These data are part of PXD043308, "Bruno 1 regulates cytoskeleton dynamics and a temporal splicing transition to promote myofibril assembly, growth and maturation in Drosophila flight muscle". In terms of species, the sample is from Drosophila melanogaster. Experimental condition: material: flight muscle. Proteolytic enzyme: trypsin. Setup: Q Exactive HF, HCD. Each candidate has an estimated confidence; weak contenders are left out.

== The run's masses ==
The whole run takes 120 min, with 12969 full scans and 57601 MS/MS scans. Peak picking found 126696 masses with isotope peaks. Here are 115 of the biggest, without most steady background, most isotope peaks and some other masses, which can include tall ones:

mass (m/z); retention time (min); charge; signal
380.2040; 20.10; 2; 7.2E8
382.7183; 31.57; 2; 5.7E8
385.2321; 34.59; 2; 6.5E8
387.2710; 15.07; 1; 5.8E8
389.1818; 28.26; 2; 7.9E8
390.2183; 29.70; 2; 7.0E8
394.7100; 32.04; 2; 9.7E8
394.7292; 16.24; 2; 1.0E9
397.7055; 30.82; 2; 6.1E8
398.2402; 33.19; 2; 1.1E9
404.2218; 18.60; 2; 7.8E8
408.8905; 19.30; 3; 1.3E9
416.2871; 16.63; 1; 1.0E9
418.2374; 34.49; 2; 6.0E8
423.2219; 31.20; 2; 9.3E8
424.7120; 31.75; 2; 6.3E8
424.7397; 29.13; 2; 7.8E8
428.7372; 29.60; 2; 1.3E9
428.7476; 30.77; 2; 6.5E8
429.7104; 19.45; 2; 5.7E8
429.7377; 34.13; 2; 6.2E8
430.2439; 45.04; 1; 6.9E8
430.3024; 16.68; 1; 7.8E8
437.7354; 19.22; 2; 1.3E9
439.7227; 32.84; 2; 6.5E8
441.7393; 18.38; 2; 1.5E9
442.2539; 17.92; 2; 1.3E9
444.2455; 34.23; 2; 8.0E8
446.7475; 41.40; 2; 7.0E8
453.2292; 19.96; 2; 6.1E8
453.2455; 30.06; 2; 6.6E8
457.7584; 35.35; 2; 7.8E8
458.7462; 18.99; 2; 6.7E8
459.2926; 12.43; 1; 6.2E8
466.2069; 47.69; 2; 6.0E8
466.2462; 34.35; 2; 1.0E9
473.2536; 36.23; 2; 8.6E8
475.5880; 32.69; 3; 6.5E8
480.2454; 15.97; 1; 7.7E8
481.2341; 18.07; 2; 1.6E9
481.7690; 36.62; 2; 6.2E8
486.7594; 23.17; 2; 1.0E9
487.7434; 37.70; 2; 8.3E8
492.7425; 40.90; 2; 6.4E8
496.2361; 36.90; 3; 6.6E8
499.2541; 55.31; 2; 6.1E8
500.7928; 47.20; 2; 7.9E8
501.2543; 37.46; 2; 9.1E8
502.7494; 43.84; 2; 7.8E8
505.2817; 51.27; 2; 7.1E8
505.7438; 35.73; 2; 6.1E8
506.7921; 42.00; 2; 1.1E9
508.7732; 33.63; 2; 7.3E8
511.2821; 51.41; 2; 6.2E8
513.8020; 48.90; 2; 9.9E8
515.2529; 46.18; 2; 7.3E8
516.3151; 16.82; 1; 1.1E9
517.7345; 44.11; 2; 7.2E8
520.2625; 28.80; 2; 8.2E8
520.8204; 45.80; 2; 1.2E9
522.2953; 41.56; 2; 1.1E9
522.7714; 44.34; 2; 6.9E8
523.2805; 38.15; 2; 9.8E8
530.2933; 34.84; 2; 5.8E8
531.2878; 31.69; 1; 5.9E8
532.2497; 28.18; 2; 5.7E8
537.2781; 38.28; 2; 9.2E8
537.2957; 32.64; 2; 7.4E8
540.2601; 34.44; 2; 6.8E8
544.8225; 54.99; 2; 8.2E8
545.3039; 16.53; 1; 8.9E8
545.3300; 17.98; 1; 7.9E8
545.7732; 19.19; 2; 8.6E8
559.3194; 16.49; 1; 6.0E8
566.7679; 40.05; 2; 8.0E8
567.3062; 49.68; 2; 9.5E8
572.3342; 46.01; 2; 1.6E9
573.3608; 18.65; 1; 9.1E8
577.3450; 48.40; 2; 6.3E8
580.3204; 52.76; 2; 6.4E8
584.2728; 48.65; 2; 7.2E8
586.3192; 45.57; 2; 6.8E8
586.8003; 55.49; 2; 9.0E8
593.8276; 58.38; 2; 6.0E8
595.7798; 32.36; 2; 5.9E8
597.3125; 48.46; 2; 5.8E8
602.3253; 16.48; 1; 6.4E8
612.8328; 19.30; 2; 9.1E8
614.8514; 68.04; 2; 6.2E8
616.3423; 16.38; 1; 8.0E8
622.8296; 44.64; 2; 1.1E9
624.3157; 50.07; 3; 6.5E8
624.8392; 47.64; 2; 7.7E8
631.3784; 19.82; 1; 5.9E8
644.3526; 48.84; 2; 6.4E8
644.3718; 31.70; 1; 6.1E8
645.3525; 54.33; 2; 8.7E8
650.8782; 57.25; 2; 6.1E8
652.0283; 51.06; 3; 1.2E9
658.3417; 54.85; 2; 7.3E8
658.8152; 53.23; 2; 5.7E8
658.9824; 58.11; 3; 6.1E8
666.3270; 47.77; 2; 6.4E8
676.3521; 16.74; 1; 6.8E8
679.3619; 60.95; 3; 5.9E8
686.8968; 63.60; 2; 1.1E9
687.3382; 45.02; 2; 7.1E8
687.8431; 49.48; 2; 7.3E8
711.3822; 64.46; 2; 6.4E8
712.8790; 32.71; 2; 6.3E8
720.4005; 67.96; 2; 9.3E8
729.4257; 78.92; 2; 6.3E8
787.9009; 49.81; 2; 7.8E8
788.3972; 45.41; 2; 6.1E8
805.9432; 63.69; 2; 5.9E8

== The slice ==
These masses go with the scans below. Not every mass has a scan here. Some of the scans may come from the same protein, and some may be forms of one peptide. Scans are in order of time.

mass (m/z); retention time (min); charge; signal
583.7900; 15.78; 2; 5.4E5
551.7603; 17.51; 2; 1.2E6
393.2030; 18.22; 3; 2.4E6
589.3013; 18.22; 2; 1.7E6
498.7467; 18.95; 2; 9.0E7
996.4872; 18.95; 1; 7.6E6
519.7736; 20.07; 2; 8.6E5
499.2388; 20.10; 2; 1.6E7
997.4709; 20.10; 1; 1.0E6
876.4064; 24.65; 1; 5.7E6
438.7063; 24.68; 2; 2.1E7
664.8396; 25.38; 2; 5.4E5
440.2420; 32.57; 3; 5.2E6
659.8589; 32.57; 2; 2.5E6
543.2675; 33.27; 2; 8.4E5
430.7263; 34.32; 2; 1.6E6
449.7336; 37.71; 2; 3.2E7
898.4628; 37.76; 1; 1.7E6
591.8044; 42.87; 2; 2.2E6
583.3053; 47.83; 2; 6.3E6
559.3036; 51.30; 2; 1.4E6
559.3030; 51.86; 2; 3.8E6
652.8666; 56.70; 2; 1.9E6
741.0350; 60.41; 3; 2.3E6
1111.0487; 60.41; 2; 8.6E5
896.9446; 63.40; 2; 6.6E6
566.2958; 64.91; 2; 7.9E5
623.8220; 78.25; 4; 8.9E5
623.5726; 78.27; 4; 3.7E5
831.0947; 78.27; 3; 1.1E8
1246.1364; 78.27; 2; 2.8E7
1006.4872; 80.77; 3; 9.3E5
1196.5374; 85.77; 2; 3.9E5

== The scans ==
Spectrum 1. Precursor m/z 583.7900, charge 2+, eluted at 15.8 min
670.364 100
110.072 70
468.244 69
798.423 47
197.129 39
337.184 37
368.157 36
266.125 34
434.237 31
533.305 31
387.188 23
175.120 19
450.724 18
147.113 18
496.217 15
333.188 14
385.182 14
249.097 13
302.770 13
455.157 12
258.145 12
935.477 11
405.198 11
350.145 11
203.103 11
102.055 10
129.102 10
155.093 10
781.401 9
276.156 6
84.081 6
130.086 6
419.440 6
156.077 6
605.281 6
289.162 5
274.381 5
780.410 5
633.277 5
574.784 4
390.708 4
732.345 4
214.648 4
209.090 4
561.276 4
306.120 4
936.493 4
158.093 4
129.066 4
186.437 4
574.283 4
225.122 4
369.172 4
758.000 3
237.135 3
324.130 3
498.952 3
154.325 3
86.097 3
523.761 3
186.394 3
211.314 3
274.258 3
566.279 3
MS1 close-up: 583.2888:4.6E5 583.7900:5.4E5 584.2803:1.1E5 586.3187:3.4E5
Possible peptides:
* TEHQHVTGTR via the M+1 peak - 99%
Source protein: SD07787p (Mipep, Q8T8Q1)
What each peak is: imm E = 102.06, imm H = 110.07, y1-NH3 = 158.09, y1 = 175.12, a2 = 203.10, internal-HV = 237.14, internal-VTG = 258.15, internal-HQ = 266.13, y3 = 333.19, b3-H2O = 350.15, b3 = 368.16, y7-H2O^2 = 390.71, y4 = 434.24, y8^2 = 468.24, b4 = 496.22, y9-H2O^2 = 523.76, y5 = 533.31, parent-H2O^2 = 574.28, parent-NH3^2 = 574.78, a5 = 605.28, b5 = 633.28, y6 = 670.36, b6 = 732.35, y7-H2O = 780.41, y7-NH3 = 781.40, y7 = 798.42, y8 = 935.48

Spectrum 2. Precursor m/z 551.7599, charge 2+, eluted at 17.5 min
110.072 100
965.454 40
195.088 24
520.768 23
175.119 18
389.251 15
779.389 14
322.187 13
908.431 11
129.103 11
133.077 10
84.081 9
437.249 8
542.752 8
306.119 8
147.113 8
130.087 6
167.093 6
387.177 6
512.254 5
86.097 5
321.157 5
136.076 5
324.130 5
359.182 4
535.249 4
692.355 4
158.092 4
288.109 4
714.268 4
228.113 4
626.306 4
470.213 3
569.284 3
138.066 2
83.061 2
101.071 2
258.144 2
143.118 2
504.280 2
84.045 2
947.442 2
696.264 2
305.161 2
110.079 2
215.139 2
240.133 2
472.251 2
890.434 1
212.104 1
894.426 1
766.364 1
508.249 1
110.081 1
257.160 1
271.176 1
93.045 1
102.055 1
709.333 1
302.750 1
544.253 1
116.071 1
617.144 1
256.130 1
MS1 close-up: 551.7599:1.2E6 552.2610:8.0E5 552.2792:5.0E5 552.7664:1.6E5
Possible peptides:
* HGESSTDTLR - 99%
Source protein: SD07787p (Mipep, Q8T8Q1)
What each peak is: imm E-H2O = 84.05, imm L/I = 86.10, imm E = 102.06, imm H = 110.07, y1-NH3 = 158.09, a2 = 167.09, y1 = 175.12, b2 = 195.09, internal-TL = 215.14, y2-NH3 = 271.18, b3-H2O = 306.12, b3 = 324.13, y3 = 389.25, y4 = 504.28, parent-H2O^2 = 542.75, y6 = 692.36, b7-H2O = 696.26, b7 = 714.27, y7 = 779.39, y8 = 908.43, y9-H2O = 947.44, y9 = 965.45

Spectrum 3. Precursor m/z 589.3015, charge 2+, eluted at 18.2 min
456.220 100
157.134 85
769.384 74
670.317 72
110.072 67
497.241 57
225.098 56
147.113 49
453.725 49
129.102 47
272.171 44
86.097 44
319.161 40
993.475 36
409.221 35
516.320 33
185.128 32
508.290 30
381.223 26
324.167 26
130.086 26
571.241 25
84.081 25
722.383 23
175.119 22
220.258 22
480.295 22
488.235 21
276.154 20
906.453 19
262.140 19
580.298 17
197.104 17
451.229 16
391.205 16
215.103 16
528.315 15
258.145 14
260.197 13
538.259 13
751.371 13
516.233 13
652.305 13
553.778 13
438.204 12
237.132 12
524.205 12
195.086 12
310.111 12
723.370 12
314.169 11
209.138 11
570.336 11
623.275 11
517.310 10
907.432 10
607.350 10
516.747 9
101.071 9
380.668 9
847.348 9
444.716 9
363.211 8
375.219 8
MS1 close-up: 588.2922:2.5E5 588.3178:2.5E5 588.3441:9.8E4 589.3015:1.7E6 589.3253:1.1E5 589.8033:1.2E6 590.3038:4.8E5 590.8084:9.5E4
Possible peptides:
* ALSHVVDHGDK - 99%
Source protein: SD07787p (Mipep, Q8T8Q1)
What each peak is: imm K-NH3 = 84.08, imm L/I = 86.10, imm H = 110.07, y1-H2O = 129.10, y1-NH3 = 130.09, y1 = 147.11, a2 = 157.13, b2 = 185.13, internal-HG = 195.09, internal-SH-CO = 197.10, internal-VD = 215.10, internal-SH = 225.10, y2 = 262.14, internal-VVD = 314.17, y3 = 319.16, internal-SHV = 324.17, a4 = 381.22, b4-H2O = 391.21, b4 = 409.22, y8-H2O^2 = 444.72, internal-HVVD = 451.23, y8^2 = 453.73, y4 = 456.22, a5 = 480.30, y9-H2O^2 = 488.24, y9^2 = 497.24, b5 = 508.29, y10^2 = 553.78, parent-H2O^2 = 580.30, b6 = 607.35, y6-H2O = 652.31, y6 = 670.32, b7 = 722.38, y7-H2O = 751.37, y7 = 769.38, y9 = 993.48

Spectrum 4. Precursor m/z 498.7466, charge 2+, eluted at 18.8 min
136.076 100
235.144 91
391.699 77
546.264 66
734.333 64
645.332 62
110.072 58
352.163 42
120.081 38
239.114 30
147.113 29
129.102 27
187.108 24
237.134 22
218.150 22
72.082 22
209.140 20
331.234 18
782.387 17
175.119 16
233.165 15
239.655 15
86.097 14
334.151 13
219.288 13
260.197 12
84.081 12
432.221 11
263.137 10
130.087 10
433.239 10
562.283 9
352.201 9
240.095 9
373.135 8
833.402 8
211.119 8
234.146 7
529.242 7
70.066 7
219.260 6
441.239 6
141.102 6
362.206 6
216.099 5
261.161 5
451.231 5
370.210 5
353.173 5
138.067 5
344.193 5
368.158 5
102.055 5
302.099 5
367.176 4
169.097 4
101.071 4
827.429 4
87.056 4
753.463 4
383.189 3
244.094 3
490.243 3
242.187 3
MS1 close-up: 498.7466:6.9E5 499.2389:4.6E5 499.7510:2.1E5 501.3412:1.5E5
Possible peptides:
* DVHVNGAER - 99%
Source protein: NADH dehydrogenase [ubiquinone] 1 alpha subcomplex subunit 9, mitochondrial (CG6020-RA, A0A024E3A5)
What each peak is: imm V = 72.08, imm N = 87.06, imm E = 102.06, imm H = 110.07, y1 = 175.12, a2 = 187.11, b3-H2O = 334.15, b3 = 352.16, y7-NH3^2 = 383.19, y7^2 = 391.70, y4 = 432.22, y8^2 = 441.24, b4 = 451.23, y5-NH3 = 529.24, y5 = 546.26, y6 = 645.33, y7 = 782.39

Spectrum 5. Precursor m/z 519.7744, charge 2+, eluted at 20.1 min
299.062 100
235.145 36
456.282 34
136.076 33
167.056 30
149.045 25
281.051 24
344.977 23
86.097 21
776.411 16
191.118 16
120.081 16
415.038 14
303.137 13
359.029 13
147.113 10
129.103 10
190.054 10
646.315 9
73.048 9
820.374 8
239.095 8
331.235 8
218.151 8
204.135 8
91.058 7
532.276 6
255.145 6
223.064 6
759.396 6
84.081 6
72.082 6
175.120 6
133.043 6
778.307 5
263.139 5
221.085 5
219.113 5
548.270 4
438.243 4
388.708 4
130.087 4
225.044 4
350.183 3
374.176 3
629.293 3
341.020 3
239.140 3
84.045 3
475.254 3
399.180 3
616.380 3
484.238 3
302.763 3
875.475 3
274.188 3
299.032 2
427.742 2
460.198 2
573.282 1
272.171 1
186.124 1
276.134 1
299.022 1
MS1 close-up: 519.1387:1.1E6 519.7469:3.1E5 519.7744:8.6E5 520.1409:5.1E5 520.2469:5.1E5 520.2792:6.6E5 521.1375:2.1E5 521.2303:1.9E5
Possible peptides:
* YVC(+57.02)NK(+57.02)LGK - 70%
Source protein: NADH dehydrogenase [ubiquinone] 1 alpha subcomplex subunit 9, mitochondrial (CG6020-RA, A0A024E3A5), if the peptide is right
What each peak is: imm V = 72.08, imm K-NH3 = 84.08, imm L/I = 86.10, y1-H2O = 129.10, y1-NH3 = 130.09, imm C(cam) = 133.04, imm Y = 136.08, y1 = 147.11, y2-H2O = 186.12, y2 = 204.14, a2 = 235.15, b2 = 263.14, y6^2 = 388.71, y7^2 = 438.24, internal-C(+57.02)NK(+57.02) = 460.20, internal-C(+57.02)NK(+57.02)L = 573.28, y5 = 616.38, y6 = 776.41, y7 = 875.48

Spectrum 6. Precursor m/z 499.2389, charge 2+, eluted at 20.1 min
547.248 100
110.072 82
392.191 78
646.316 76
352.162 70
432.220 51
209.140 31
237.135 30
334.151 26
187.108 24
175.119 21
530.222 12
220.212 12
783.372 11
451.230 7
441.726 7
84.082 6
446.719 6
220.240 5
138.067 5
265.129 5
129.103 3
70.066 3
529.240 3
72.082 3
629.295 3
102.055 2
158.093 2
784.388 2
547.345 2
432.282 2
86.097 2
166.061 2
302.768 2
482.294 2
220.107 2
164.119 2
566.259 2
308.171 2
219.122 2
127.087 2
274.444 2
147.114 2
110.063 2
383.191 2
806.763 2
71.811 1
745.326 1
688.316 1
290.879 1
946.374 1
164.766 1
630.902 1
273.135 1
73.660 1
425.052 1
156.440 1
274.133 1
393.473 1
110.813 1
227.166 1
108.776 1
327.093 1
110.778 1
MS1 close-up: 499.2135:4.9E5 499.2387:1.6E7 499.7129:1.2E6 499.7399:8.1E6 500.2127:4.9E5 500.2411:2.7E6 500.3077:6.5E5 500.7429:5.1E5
Relative to scan 4, this peptide measures about 0.98 Da heavier. Recurring here: that scan's b3, b4, y1 and y4. Moved by the same mass, divided by the ion's charge: that scan's y5 to 547.25, y6 to 646.32, y7 to 783.37, y7^2 to 392.19, y8^2 to 441.73.
Possible peptides:
* DVHVN(+0.98)GAER - 99%
Source protein: NADH dehydrogenase [ubiquinone] 1 alpha subcomplex subunit 9, mitochondrial (CG6020-RA, A0A024E3A5)
What each peak is: imm V = 72.08, imm E = 102.06, imm H = 110.07, y1-NH3 = 158.09, y1 = 175.12, a2 = 187.11, internal-VH-CO = 209.14, internal-VH = 237.14, b3-H2O = 334.15, b3 = 352.16, y7^2 = 392.19, y4 = 432.22, y8^2 = 441.73, b4 = 451.23, y5-H2O = 529.24, y5-NH3 = 530.22, y5 = 547.25, b5 = 566.26, y6-NH3 = 629.30, y6 = 646.32, y7 = 783.37

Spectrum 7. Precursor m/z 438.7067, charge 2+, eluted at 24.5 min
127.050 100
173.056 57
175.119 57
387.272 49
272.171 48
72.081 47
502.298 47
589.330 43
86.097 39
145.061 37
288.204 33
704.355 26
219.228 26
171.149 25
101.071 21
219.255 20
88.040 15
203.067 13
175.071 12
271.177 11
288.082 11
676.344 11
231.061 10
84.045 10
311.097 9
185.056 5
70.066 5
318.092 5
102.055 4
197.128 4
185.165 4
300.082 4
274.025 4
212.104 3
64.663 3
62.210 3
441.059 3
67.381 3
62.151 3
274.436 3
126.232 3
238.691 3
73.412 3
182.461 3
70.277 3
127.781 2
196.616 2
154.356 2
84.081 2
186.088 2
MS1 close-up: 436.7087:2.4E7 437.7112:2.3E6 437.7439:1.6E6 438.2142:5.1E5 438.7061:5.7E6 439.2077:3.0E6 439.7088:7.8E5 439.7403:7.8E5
Possible peptides:
* GDDSDVIR - 99%
Source protein: NADH dehydrogenase [ubiquinone] 1 alpha subcomplex subunit 9, mitochondrial (CG6020-RA, A0A024E3A5)
What each peak is: imm V = 72.08, imm L/I = 86.10, imm D = 88.04, a2 = 145.06, b2 = 173.06, internal-DS-CO = 175.07, y1 = 175.12, internal-DS-H2O = 185.06, internal-DS = 203.07, internal-DD = 231.06, y2-NH3 = 271.18, b3 = 288.08, y2 = 288.20, internal-DDS-H2O = 300.08, internal-DDS = 318.09, y3 = 387.27, y4 = 502.30, y5 = 589.33, y6 = 704.36

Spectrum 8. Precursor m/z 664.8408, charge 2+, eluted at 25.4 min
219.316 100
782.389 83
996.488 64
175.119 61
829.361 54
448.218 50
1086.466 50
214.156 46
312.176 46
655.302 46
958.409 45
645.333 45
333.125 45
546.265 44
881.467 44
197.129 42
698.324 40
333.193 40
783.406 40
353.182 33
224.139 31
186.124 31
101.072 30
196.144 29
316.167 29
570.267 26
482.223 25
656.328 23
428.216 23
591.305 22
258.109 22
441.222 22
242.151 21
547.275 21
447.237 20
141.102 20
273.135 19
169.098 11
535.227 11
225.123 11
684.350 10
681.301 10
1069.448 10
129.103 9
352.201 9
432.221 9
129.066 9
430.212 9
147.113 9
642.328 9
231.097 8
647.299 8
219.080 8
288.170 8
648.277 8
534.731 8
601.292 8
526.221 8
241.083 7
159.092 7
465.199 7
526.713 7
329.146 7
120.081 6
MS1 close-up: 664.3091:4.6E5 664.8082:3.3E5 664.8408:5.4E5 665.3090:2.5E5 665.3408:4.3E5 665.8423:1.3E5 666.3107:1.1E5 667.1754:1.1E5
Compared with scan 4, the neutral mass is about 332.19 Da heavier. Recurring here: that scan's y1, y4, y5, y6 and y7. Shifted by that mass: that scan's b3 to 684.35 (b5 here).
Possible peptides:
* FK(+57.02)DVHVNGAER - 75%
Source protein: NADH dehydrogenase [ubiquinone] 1 alpha subcomplex subunit 9, mitochondrial (CG6020-RA, A0A024E3A5), if the peptide is right
What each peak is: imm F = 120.08, y1 = 175.12, internal-GAE = 258.11, b2-NH3 = 316.17, b2 = 333.19, b3-H2O = 430.21, y4 = 432.22, b3 = 448.22, y5 = 546.27, y10^2 = 591.31, y6 = 645.33, parent-NH3^2 = 656.33, b5 = 684.35, y7 = 782.39, y8 = 881.47, y9 = 996.49

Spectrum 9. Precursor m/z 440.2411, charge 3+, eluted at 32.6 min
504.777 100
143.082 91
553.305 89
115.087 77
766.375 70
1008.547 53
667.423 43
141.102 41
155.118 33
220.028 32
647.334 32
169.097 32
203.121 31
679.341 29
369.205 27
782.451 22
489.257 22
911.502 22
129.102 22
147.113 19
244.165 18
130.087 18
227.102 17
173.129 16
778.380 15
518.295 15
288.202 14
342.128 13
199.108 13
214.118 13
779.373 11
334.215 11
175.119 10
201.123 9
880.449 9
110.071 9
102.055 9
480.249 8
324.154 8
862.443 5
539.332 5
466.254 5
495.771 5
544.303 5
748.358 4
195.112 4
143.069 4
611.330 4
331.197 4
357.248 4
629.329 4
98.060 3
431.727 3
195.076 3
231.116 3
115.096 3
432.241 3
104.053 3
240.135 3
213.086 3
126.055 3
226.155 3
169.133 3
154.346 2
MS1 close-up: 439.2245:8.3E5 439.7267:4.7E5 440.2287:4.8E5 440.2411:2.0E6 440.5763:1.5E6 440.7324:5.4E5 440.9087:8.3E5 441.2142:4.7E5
Possible peptides:
* AAAPPEDGPRPLK - 98%
Source protein: NADH dehydrogenase [ubiquinone] 1 alpha subcomplex subunit 9, mitochondrial (CG6020-RA, A0A024E3A5)
What each peak is: imm E = 102.06, a2 = 115.09, y1-H2O = 129.10, y1-NH3 = 130.09, internal-AP-CO = 141.10, b2 = 143.08, y1 = 147.11, internal-AP = 169.10, internal-PP = 195.11, internal-PE-CO = 199.11, b3 = 214.12, internal-PE = 227.10, internal-AAP = 240.14, internal-PPE = 324.15, y6^2 = 334.22, internal-PED = 342.13, y3 = 357.25, y10^3 = 369.21, y9-H2O^2 = 495.77, y9^2 = 504.78, y10-H2O^2 = 544.30, y10^2 = 553.31, y6 = 667.42, y7 = 782.45, y8 = 911.50, y9 = 1008.55

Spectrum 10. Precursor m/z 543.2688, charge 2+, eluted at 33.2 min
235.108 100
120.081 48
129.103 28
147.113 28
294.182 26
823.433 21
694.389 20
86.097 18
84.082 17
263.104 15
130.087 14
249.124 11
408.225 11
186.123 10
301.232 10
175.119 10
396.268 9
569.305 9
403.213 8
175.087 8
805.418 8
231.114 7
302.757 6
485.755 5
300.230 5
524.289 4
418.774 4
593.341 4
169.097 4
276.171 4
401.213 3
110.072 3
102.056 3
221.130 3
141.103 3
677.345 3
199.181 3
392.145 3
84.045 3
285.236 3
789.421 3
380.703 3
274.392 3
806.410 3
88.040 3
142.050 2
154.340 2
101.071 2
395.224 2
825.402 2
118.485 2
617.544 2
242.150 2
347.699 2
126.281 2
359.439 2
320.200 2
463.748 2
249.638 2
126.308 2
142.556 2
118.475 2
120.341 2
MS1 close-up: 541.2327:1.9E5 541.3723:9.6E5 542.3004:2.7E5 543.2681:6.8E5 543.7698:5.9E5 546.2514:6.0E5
Possible peptides:
* DFETK(+57.02)NFK - 90%
Source protein: NADH dehydrogenase [ubiquinone] 1 alpha subcomplex subunit 9, mitochondrial (CG6020-RA, A0A024E3A5)
What each peak is: imm E-H2O = 84.05, imm K-NH3 = 84.08, a1 = 88.04, imm E = 102.06, imm F = 120.08, y1-H2O = 129.10, y1-NH3 = 130.09, y1 = 147.11, a2 = 235.11, b2 = 263.10, y2-H2O = 276.17, y2 = 294.18, y5^2 = 347.70, b3 = 392.15, internal-TK(+57.02)N = 401.21, y6-H2O^2 = 403.21, y3 = 408.23, y7^2 = 485.76, y4 = 593.34, y5 = 694.39, y6-H2O = 805.42, y6-NH3 = 806.41, y6 = 823.43

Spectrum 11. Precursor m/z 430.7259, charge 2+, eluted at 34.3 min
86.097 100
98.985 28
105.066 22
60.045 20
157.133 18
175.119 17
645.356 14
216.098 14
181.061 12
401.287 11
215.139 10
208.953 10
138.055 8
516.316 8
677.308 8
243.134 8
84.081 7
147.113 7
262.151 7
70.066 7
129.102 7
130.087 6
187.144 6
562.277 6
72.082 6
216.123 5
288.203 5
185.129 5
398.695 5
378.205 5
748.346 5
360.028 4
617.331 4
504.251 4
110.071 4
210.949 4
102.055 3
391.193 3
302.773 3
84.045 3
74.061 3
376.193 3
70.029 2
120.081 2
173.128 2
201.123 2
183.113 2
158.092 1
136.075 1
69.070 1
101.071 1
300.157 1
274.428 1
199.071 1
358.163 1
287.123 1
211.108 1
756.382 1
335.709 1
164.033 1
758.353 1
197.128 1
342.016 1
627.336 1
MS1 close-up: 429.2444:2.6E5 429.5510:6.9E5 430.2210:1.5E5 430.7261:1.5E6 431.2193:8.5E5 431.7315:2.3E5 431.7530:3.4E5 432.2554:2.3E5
Possible peptides:
* SQEDLLR - 99%
Source protein: SD07787p (Mipep, Q8T8Q1)
What each peak is: a1 = 60.05, imm E-H2O = 84.05, imm L/I = 86.10, imm Q = 101.07, imm E = 102.06, y1-NH3 = 158.09, y1 = 175.12, b2-NH3 = 199.07, b2 = 216.10, y2 = 288.20, internal-EDL = 358.16, y6-H2O^2 = 378.21, y3 = 401.29, y4 = 516.32, y5 = 645.36, y6-NH3 = 756.38

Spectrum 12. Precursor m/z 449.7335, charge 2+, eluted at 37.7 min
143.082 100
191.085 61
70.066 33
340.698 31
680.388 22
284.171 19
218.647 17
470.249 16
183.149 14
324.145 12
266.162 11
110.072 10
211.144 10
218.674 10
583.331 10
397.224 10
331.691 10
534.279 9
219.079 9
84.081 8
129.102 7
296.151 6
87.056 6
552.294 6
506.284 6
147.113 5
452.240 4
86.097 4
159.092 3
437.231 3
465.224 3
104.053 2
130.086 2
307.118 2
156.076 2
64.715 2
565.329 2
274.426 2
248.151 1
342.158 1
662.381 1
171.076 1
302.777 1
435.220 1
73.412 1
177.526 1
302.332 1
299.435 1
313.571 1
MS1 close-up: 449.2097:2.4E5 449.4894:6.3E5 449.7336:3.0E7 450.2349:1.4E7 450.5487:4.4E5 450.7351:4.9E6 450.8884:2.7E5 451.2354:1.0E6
Possible peptides:
* SMPLWHK - 99%
Source protein: NADH dehydrogenase [ubiquinone] 1 alpha subcomplex subunit 9, mitochondrial (CG6020-RA, A0A024E3A5)
What each peak is: imm P = 70.07, imm K-NH3 = 84.08, imm L/I = 86.10, imm M = 104.05, imm H = 110.07, y1-H2O = 129.10, y1-NH3 = 130.09, y1 = 147.11, imm W = 159.09, internal-PL-CO = 183.15, a2 = 191.09, internal-PL = 211.14, b2 = 219.08, y2-H2O = 266.16, y2 = 284.17, internal-WH-CO = 296.15, internal-WH = 324.15, y5^2 = 340.70, internal-PLW = 397.22, internal-LWH = 437.23, y3-H2O = 452.24, y3 = 470.25, internal-PLWH = 534.28, y4 = 583.33, y5 = 680.39

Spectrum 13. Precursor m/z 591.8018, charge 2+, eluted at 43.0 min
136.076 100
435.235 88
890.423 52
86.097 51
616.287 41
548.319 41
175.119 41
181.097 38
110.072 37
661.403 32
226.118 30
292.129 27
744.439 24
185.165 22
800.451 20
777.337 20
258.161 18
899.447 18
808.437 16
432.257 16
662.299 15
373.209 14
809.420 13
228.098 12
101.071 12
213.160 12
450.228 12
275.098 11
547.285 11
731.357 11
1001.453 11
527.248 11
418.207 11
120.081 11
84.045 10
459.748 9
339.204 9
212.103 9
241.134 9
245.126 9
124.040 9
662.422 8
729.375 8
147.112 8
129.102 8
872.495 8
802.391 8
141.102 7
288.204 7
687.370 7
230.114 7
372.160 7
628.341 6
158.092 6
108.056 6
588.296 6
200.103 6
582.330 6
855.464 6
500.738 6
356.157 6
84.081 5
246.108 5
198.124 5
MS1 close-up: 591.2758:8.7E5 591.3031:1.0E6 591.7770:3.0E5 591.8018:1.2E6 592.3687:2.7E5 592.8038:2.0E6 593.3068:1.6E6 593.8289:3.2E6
Possible peptides:
* SGTQM(+15.99)ILPYR via the M+1 peak - 99%
Source protein: NADH dehydrogenase [ubiquinone] 1 alpha subcomplex subunit 9, mitochondrial (CG6020-RA, A0A024E3A5)
What each peak is: imm Q-NH3 = 84.05, imm L/I = 86.10, imm Q = 101.07, imm Y = 136.08, y1-NH3 = 158.09, y1 = 175.12, internal-TQ-H2O = 212.10, b3-H2O = 228.10, internal-TQ = 230.11, b3 = 246.11, b4-H2O = 356.16, y3-NH3 = 418.21, y3 = 435.24, y4 = 548.32, y5 = 661.40, y6-CH4SO = 744.44, y6 = 808.44, y7-CH4SO = 872.50

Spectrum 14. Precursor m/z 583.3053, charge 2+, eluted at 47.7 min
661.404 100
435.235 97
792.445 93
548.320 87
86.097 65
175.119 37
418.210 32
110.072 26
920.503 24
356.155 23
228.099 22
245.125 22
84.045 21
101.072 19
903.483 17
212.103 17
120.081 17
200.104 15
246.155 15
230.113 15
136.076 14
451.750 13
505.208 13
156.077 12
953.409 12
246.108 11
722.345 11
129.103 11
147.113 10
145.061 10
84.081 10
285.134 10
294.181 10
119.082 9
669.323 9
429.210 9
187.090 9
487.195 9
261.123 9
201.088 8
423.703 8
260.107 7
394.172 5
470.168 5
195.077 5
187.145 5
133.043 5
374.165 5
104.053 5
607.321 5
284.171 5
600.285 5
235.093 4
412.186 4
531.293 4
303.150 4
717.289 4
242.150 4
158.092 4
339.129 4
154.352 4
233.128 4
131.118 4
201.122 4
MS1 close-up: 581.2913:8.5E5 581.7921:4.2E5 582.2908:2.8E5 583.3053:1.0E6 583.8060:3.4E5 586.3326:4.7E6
Possible peptides:
* SGTQMILPYR - 99%
Source protein: NADH dehydrogenase [ubiquinone] 1 alpha subcomplex subunit 9, mitochondrial (CG6020-RA, A0A024E3A5)
What each peak is: imm Q-NH3 = 84.05, imm L/I = 86.10, imm Q = 101.07, imm M = 104.05, imm Y = 136.08, b2 = 145.06, y1-NH3 = 158.09, y1 = 175.12, internal-TQ-H2O = 212.10, b3-H2O = 228.10, internal-TQ = 230.11, internal-PY-CO = 233.13, b3 = 246.11, internal-QM = 260.11, internal-PY = 261.12, b4-H2O = 356.16, b4 = 374.17, y3-NH3 = 418.21, y3 = 435.24, b5-H2O = 487.20, b5 = 505.21, y4-NH3 = 531.29, y4 = 548.32, b6-H2O = 600.29, y5 = 661.40, y6 = 792.45, y7-NH3 = 903.48, y7 = 920.50

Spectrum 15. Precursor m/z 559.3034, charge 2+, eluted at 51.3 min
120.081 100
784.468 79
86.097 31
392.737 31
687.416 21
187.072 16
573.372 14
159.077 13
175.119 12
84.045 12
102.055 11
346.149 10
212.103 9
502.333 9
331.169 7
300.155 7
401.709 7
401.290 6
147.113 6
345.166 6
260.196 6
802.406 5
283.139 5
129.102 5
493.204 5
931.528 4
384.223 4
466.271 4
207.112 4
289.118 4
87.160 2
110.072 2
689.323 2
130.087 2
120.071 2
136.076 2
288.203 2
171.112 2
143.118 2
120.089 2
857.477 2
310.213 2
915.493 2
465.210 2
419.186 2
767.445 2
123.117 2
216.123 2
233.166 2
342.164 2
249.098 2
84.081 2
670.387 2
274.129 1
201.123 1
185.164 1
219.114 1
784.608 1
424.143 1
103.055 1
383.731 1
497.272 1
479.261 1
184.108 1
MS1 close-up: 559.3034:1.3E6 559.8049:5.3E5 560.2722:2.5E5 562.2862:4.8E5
Possible peptides:
* DAFPNATIIR - 99%
Source protein: NADH dehydrogenase [ubiquinone] 1 alpha subcomplex subunit 9, mitochondrial (CG6020-RA, A0A024E3A5)
What each peak is: imm L/I = 86.10, imm F = 120.08, a2 = 159.08, y1 = 175.12, internal-PN-CO = 184.11, b2 = 187.07, internal-PN = 212.10, internal-AF = 219.11, internal-PNA = 283.14, y2 = 288.20, y7-H2O^2 = 383.73, y7-NH3^2 = 384.22, y7^2 = 392.74, y3 = 401.29, y8^2 = 466.27, internal-PNATI = 497.27, y4 = 502.33, y5 = 573.37, y6-NH3 = 670.39, y6 = 687.42, y7-NH3 = 767.45, y7 = 784.47, y8 = 931.53

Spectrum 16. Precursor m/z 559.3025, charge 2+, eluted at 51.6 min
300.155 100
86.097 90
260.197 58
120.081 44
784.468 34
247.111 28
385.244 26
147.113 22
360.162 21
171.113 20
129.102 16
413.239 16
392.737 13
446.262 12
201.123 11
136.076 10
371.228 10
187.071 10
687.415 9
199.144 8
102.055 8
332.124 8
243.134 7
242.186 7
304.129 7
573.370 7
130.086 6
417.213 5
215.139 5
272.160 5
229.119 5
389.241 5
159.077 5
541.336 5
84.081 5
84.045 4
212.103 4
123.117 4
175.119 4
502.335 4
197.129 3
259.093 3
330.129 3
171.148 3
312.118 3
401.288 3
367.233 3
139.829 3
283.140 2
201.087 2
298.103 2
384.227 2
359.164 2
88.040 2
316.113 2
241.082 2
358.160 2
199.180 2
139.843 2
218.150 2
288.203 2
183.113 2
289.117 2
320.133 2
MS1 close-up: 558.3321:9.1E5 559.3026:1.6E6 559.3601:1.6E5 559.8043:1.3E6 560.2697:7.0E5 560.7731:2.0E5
The same precursor as scan 15 and at about the same time. Recurring here: scan 15's y1, y2, y3, y4, y5, y6, y7 and y7^2.
Possible peptides:
* DAFPNATIIR - 99%
Source protein: NADH dehydrogenase [ubiquinone] 1 alpha subcomplex subunit 9, mitochondrial (CG6020-RA, A0A024E3A5)
What each peak is: imm L/I = 86.10, a1 = 88.04, imm F = 120.08, a2 = 159.08, y1 = 175.12, b2 = 187.07, internal-PNA = 283.14, y2 = 288.20, y7-NH3^2 = 384.23, y7^2 = 392.74, y3 = 401.29, y4 = 502.34, y5 = 573.37, y6 = 687.42, y7 = 784.47

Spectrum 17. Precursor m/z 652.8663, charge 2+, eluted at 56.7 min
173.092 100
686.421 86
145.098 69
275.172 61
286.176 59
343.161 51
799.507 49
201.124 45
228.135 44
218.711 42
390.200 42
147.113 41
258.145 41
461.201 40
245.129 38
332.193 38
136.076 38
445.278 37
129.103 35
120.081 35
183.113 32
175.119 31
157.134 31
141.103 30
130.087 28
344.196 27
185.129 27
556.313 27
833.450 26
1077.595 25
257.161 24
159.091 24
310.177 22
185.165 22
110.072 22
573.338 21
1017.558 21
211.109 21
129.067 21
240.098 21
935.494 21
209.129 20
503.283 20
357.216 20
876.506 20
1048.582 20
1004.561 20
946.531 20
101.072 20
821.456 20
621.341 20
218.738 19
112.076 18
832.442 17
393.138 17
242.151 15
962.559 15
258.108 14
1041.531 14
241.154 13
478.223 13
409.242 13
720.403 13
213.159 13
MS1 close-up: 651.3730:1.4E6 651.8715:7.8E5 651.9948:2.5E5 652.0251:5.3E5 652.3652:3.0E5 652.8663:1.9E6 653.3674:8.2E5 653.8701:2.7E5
Possible peptides:
* LNDYILQLGQK - 99%
Source protein: SD07787p (Mipep, Q8T8Q1)
What each peak is: imm Q = 101.07, y1-H2O = 129.10, y1-NH3 = 130.09, imm Y = 136.08, y1 = 147.11, b2-NH3 = 211.11, b2 = 228.14, y2-H2O = 257.16, y2-NH3 = 258.15, y2 = 275.17, y3 = 332.19, b3 = 343.16, internal-NDY = 393.14, y4 = 445.28, y5-NH3 = 556.31, y5 = 573.34, y6 = 686.42, y7 = 799.51, y9 = 1077.60
Probably mixed in: EQLNSLMTTLR, 2+, precursor 653.35. Ions: y1 = 175.12, b2 = 258.11, y5 = 621.34, y7 = 821.46, y8 = 935.49, y9 = 1048.58

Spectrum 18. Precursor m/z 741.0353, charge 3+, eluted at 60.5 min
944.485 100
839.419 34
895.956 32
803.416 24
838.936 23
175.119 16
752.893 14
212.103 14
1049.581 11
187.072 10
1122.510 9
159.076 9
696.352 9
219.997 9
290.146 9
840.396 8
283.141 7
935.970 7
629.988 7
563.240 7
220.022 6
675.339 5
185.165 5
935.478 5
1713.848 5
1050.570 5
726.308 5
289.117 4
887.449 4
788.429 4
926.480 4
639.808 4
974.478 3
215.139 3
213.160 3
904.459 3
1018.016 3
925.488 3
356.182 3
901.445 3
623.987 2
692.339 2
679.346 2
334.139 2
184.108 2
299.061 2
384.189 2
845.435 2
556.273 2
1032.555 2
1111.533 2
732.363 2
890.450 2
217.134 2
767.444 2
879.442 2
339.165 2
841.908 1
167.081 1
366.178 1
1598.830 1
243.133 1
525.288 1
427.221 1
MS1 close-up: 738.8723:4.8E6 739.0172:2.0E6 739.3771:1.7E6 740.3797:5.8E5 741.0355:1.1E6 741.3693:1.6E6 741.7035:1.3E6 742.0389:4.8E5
Relative to scan 15, this peptide measures about 1103.49 Da heavier. Recurring here: scan 15's b2 and y1. Moved by the same mass, divided by the ion's charge: that scan's y7^2 to 944.49 (y17^2 here), y8^2 to 1018.02 (y18^2 here).
Possible peptides:
* DAFPNATIIRPADIYGSEDR - 99%
Source protein: NADH dehydrogenase [ubiquinone] 1 alpha subcomplex subunit 9, mitochondrial (CG6020-RA, A0A024E3A5)
What each peak is: a2 = 159.08, y1 = 175.12, internal-PN-CO = 184.11, b2 = 187.07, internal-PN = 212.10, internal-TI = 215.14, internal-PNA = 283.14, y2 = 290.15, b3 = 334.14, internal-PNAT = 384.19, y5 = 563.24, y17^3 = 629.99, y11^2 = 639.81, y12^2 = 696.35, y6 = 726.31, y13^2 = 752.89, y14^2 = 803.42, y15^2 = 838.94, y16-NH3^2 = 887.45, y16^2 = 895.96, b9-H2O = 925.49, y17-H2O^2 = 935.48, y17-NH3^2 = 935.97, y17^2 = 944.49, y18^2 = 1018.02, y10 = 1122.51

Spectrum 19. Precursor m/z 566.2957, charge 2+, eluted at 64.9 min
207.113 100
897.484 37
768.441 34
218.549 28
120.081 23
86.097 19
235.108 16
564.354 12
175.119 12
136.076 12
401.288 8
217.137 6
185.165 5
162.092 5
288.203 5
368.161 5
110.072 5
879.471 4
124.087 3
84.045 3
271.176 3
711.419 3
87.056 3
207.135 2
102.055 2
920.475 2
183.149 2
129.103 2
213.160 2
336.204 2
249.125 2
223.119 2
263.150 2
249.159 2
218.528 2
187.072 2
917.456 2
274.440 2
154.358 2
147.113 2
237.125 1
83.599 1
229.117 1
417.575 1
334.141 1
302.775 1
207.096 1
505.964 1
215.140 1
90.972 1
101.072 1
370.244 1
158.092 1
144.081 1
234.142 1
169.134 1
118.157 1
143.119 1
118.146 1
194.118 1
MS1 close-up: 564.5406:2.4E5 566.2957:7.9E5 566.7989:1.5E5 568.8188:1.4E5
Possible peptides:
* SFEGFYLLR - 99%
Source protein: SD07787p (Mipep, Q8T8Q1)
What each peak is: imm E-H2O = 84.05, imm L/I = 86.10, imm E = 102.06, imm F = 120.08, imm Y = 136.08, y1-NH3 = 158.09, y1 = 175.12, internal-EG = 187.07, a2 = 207.11, b2 = 235.11, y2-NH3 = 271.18, y2 = 288.20, internal-FEG = 334.14, internal-GFY = 368.16, y3 = 401.29, y4 = 564.35, y5 = 711.42, y6 = 768.44, y7-H2O = 879.47, y7 = 897.48

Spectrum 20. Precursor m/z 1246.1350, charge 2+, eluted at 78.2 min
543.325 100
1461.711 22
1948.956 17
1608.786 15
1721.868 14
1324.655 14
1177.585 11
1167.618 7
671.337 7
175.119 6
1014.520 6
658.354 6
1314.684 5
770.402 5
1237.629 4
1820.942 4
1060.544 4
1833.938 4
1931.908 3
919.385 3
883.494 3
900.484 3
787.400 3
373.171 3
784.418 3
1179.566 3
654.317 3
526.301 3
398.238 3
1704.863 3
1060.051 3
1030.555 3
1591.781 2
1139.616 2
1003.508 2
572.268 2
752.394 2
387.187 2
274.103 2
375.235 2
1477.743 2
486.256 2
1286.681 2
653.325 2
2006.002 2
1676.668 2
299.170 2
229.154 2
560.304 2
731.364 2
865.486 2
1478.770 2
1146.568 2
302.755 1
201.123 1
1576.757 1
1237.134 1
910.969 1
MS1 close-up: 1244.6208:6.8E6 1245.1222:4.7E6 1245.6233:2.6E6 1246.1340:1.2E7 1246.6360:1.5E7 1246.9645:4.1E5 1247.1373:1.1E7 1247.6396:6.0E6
Possible peptides:
* VTGDLGQVLFHFYNLEDPASIR - 99%
Source protein: NADH dehydrogenase [ubiquinone] 1 alpha subcomplex subunit 9, mitochondrial (CG6020-RA, A0A024E3A5)
What each peak is: y1 = 175.12, b2 = 201.12, internal-TGD = 274.10, internal-LGQ = 299.17, b4 = 373.17, y3 = 375.24, internal-TGDL = 387.19, internal-LGQV = 398.24, b5 = 486.26, y5-NH3 = 526.30, y5 = 543.33, b7-H2O = 653.33, b7-NH3 = 654.32, y6 = 658.35, b7 = 671.34, y12^2 = 731.36, b8-H2O = 752.39, b8 = 770.40, y7 = 787.40, b9-H2O = 865.49, b9 = 883.49, y8 = 900.48, y15^2 = 910.97, y17^2 = 1003.51, y9 = 1014.52, b10 = 1030.56, y18^2 = 1060.05, y18^2 iso1 = 1060.54, a11 = 1139.62, b11 = 1167.62, y10 = 1177.59, parent-H2O^2 = 1237.13, parent-NH3^2 = 1237.63, a12 = 1286.68, b12 = 1314.68, y11 = 1324.66, y12 = 1461.71, b13 = 1477.74, b14 = 1591.78, y13 = 1608.79, b15 = 1704.86, y14 = 1721.87, y15 = 1820.94, b16 = 1833.94, b17-NH3 = 1931.91, b17 = 1948.96, y17 = 2006.00

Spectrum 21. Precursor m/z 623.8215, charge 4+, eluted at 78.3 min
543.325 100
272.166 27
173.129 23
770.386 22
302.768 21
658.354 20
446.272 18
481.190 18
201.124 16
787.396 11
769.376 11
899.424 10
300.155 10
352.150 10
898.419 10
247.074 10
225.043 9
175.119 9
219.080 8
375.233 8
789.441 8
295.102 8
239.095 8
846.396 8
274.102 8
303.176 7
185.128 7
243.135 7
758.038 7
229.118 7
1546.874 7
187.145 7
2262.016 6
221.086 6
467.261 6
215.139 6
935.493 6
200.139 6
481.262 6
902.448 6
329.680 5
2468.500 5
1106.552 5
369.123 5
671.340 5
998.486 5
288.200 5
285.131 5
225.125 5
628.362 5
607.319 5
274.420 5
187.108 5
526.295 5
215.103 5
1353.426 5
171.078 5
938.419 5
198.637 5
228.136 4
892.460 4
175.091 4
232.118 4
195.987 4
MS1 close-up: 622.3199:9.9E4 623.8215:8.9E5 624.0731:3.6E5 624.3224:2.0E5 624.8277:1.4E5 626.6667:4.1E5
Possible peptides:
* VTGDLGQVLFHFYNLEDPASIR via the M+1 peak - 85%
* VTGDLGQVLFHFYN(+0.98)LEDPASIR - 5%
Source protein: NADH dehydrogenase [ubiquinone] 1 alpha subcomplex subunit 9, mitochondrial (CG6020-RA, A0A024E3A5)
What each peak is (first sequence): a2 = 173.13, y1 = 175.12, internal-QV-CO = 200.14, b2 = 201.12, internal-LE-CO = 215.14, internal-LE-H2O = 225.13, internal-QV = 228.14, internal-DL = 229.12, internal-LE = 243.14, y5^2 = 272.17, internal-TGD = 274.10, y2 = 288.20, y6^2 = 329.68, y3 = 375.23, y4 = 446.27, y5-NH3 = 526.30, y5 = 543.33, y6 = 658.35, b7 = 671.34, y7 = 787.40

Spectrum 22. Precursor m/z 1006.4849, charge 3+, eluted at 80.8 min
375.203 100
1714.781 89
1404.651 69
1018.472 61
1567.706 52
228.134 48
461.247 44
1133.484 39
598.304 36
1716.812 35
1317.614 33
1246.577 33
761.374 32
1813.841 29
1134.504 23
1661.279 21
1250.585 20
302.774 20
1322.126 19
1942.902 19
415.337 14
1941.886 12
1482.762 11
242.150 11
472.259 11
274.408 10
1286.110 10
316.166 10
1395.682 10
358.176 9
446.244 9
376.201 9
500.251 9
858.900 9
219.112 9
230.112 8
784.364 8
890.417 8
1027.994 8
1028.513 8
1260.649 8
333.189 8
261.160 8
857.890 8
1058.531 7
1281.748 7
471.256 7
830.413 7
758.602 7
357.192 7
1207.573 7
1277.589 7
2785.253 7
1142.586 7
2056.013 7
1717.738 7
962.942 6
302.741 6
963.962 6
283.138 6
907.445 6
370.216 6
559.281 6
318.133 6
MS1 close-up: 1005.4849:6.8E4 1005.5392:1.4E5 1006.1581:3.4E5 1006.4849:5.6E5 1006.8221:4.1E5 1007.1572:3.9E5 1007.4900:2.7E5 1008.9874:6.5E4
Possible peptides:
* NLFAASETQLQVFYSALDQEYHGASAR via the M+1 peak - 85%
Source protein: SD07787p (Mipep, Q8T8Q1)
What each peak is: internal-FA = 219.11, b2 = 228.13, internal-TQ = 230.11, internal-QL = 242.15, internal-LF = 261.16, y3-NH3 = 316.17, y3 = 333.19, b3-H2O = 357.19, b3-NH3 = 358.18, b3 = 375.20, b4 = 446.24, y5 = 461.25, internal-TQLQ = 471.26, b5-NH3 = 500.25, y6 = 598.30, y7 = 761.37, y14^2 = 784.36, y15^2 = 857.89, y8 = 890.42, y16^2 = 907.45, y17-NH3^2 = 962.94, y9 = 1018.47, y18^2 = 1027.99, b10-NH3 = 1058.53, y10 = 1133.48, y11 = 1246.58, y22^2 = 1250.59, y23-NH3^2 = 1277.59, y23^2 = 1286.11, y12 = 1317.61, y13 = 1404.65, y14 = 1567.71, y15 = 1714.78, y16 = 1813.84, y17 = 1941.89, y17 iso1 = 1942.90

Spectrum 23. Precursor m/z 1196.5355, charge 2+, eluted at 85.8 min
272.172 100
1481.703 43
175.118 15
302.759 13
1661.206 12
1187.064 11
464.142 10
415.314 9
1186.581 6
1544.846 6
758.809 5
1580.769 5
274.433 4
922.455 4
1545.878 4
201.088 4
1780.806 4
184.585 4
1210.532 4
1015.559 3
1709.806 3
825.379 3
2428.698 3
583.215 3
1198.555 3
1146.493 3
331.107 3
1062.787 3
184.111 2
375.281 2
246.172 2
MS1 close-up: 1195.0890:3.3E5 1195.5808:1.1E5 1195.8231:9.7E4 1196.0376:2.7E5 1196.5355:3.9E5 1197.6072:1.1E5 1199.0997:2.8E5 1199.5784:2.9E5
Possible peptides:
* C(+57.02)STDFAEVPSVLMEYFAGDPR via the M+1 peak - 90%
Source protein: SD07787p (Mipep, Q8T8Q1)
What each peak is: y1 = 175.12, internal-AE = 201.09, y2 = 272.17, b3-H2O = 331.11, b4 = 464.14, y7 = 825.38, y10 = 1198.56, y13 = 1481.70, y14 = 1580.77, y15 = 1709.81

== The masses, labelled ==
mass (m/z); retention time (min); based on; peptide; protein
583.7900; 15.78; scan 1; TEHQHVTGTR via the M+1 peak; Mipep
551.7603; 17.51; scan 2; HGESSTDTLR; Mipep
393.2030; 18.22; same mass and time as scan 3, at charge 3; ALSHVVDHGDK; Mipep
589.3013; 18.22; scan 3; ALSHVVDHGDK; Mipep
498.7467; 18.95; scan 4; DVHVNGAER; NADH dehydrogenase [ubiquinone] 1 alpha subcomplex subunit 9, mitochondrial (A0A024E3A5)
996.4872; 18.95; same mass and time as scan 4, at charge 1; DVHVNGAER; NADH dehydrogenase [ubiquinone] 1 alpha subcomplex subunit 9, mitochondrial (A0A024E3A5)
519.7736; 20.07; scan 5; YVC(+57.02)NK(+57.02)LGK (uncertain); NADH dehydrogenase [ubiquinone] 1 alpha subcomplex subunit 9, mitochondrial (A0A024E3A5), if the peptide is right
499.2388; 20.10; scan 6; DVHVN(+0.98)GAER; NADH dehydrogenase [ubiquinone] 1 alpha subcomplex subunit 9, mitochondrial (A0A024E3A5)
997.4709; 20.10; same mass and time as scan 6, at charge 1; DVHVN(+0.98)GAER; NADH dehydrogenase [ubiquinone] 1 alpha subcomplex subunit 9, mitochondrial (A0A024E3A5)
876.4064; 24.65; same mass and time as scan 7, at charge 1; GDDSDVIR; NADH dehydrogenase [ubiquinone] 1 alpha subcomplex subunit 9, mitochondrial (A0A024E3A5)
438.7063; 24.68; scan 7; GDDSDVIR; NADH dehydrogenase [ubiquinone] 1 alpha subcomplex subunit 9, mitochondrial (A0A024E3A5)
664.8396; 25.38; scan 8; FK(+57.02)DVHVNGAER (uncertain); NADH dehydrogenase [ubiquinone] 1 alpha subcomplex subunit 9, mitochondrial (A0A024E3A5), if the peptide is right
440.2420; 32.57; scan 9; AAAPPEDGPRPLK; NADH dehydrogenase [ubiquinone] 1 alpha subcomplex subunit 9, mitochondrial (A0A024E3A5)
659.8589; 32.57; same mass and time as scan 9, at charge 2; AAAPPEDGPRPLK; NADH dehydrogenase [ubiquinone] 1 alpha subcomplex subunit 9, mitochondrial (A0A024E3A5)
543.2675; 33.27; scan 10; DFETK(+57.02)NFK; NADH dehydrogenase [ubiquinone] 1 alpha subcomplex subunit 9, mitochondrial (A0A024E3A5)
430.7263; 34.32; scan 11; SQEDLLR; Mipep
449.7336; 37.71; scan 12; SMPLWHK; NADH dehydrogenase [ubiquinone] 1 alpha subcomplex subunit 9, mitochondrial (A0A024E3A5)
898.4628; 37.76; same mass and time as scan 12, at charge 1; SMPLWHK; NADH dehydrogenase [ubiquinone] 1 alpha subcomplex subunit 9, mitochondrial (A0A024E3A5)
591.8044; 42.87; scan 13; SGTQM(+15.99)ILPYR via the M+1 peak; NADH dehydrogenase [ubiquinone] 1 alpha subcomplex subunit 9, mitochondrial (A0A024E3A5)
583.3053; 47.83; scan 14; SGTQMILPYR; NADH dehydrogenase [ubiquinone] 1 alpha subcomplex subunit 9, mitochondrial (A0A024E3A5)
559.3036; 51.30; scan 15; DAFPNATIIR; NADH dehydrogenase [ubiquinone] 1 alpha subcomplex subunit 9, mitochondrial (A0A024E3A5)
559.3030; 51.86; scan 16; DAFPNATIIR; NADH dehydrogenase [ubiquinone] 1 alpha subcomplex subunit 9, mitochondrial (A0A024E3A5)
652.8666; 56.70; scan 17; LNDYILQLGQK; Mipep
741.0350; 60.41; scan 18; DAFPNATIIRPADIYGSEDR; NADH dehydrogenase [ubiquinone] 1 alpha subcomplex subunit 9, mitochondrial (A0A024E3A5)
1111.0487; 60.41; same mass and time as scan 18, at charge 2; DAFPNATIIRPADIYGSEDR; NADH dehydrogenase [ubiquinone] 1 alpha subcomplex subunit 9, mitochondrial (A0A024E3A5)
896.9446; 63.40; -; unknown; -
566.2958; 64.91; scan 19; SFEGFYLLR; Mipep
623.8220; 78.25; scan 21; VTGDLGQVLFHFYNLEDPASIR via the M+1 peak; NADH dehydrogenase [ubiquinone] 1 alpha subcomplex subunit 9, mitochondrial (A0A024E3A5)
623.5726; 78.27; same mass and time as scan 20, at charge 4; VTGDLGQVLFHFYNLEDPASIR; NADH dehydrogenase [ubiquinone] 1 alpha subcomplex subunit 9, mitochondrial (A0A024E3A5)
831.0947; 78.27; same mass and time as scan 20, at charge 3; VTGDLGQVLFHFYNLEDPASIR; NADH dehydrogenase [ubiquinone] 1 alpha subcomplex subunit 9, mitochondrial (A0A024E3A5)
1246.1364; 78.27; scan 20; VTGDLGQVLFHFYNLEDPASIR; NADH dehydrogenase [ubiquinone] 1 alpha subcomplex subunit 9, mitochondrial (A0A024E3A5)
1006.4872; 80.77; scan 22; NLFAASETQLQVFYSALDQEYHGASAR via the M+1 peak; Mipep
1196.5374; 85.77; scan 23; C(+57.02)STDFAEVPSVLMEYFAGDPR via the M+1 peak; Mipep

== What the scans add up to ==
- Scans 1, 2, 3, 11, 17, 19, 22 and 23: 8 peptides of SD07787p (Mipep, Q8T8Q1). These scans cover residues 55-63, 143-153, 189-199, 258-264, 490-520 and 548-584 of its 699 residues.
- Scans 4, 6, 7, 9, 10, 12, 13, 14, 15, 16, 18, 20 and 21: 9 peptides of NADH dehydrogenase [ubiquinone] 1 alpha subcomplex subunit 9, mitochondrial (CG6020-RA, A0A024E3A5). These scans cover residues 32-44, 86-103, 106-127, 143-150, 153-161, 210-229 and 244-250 of its 416 residues. Scans 5 and 8 may belong here too.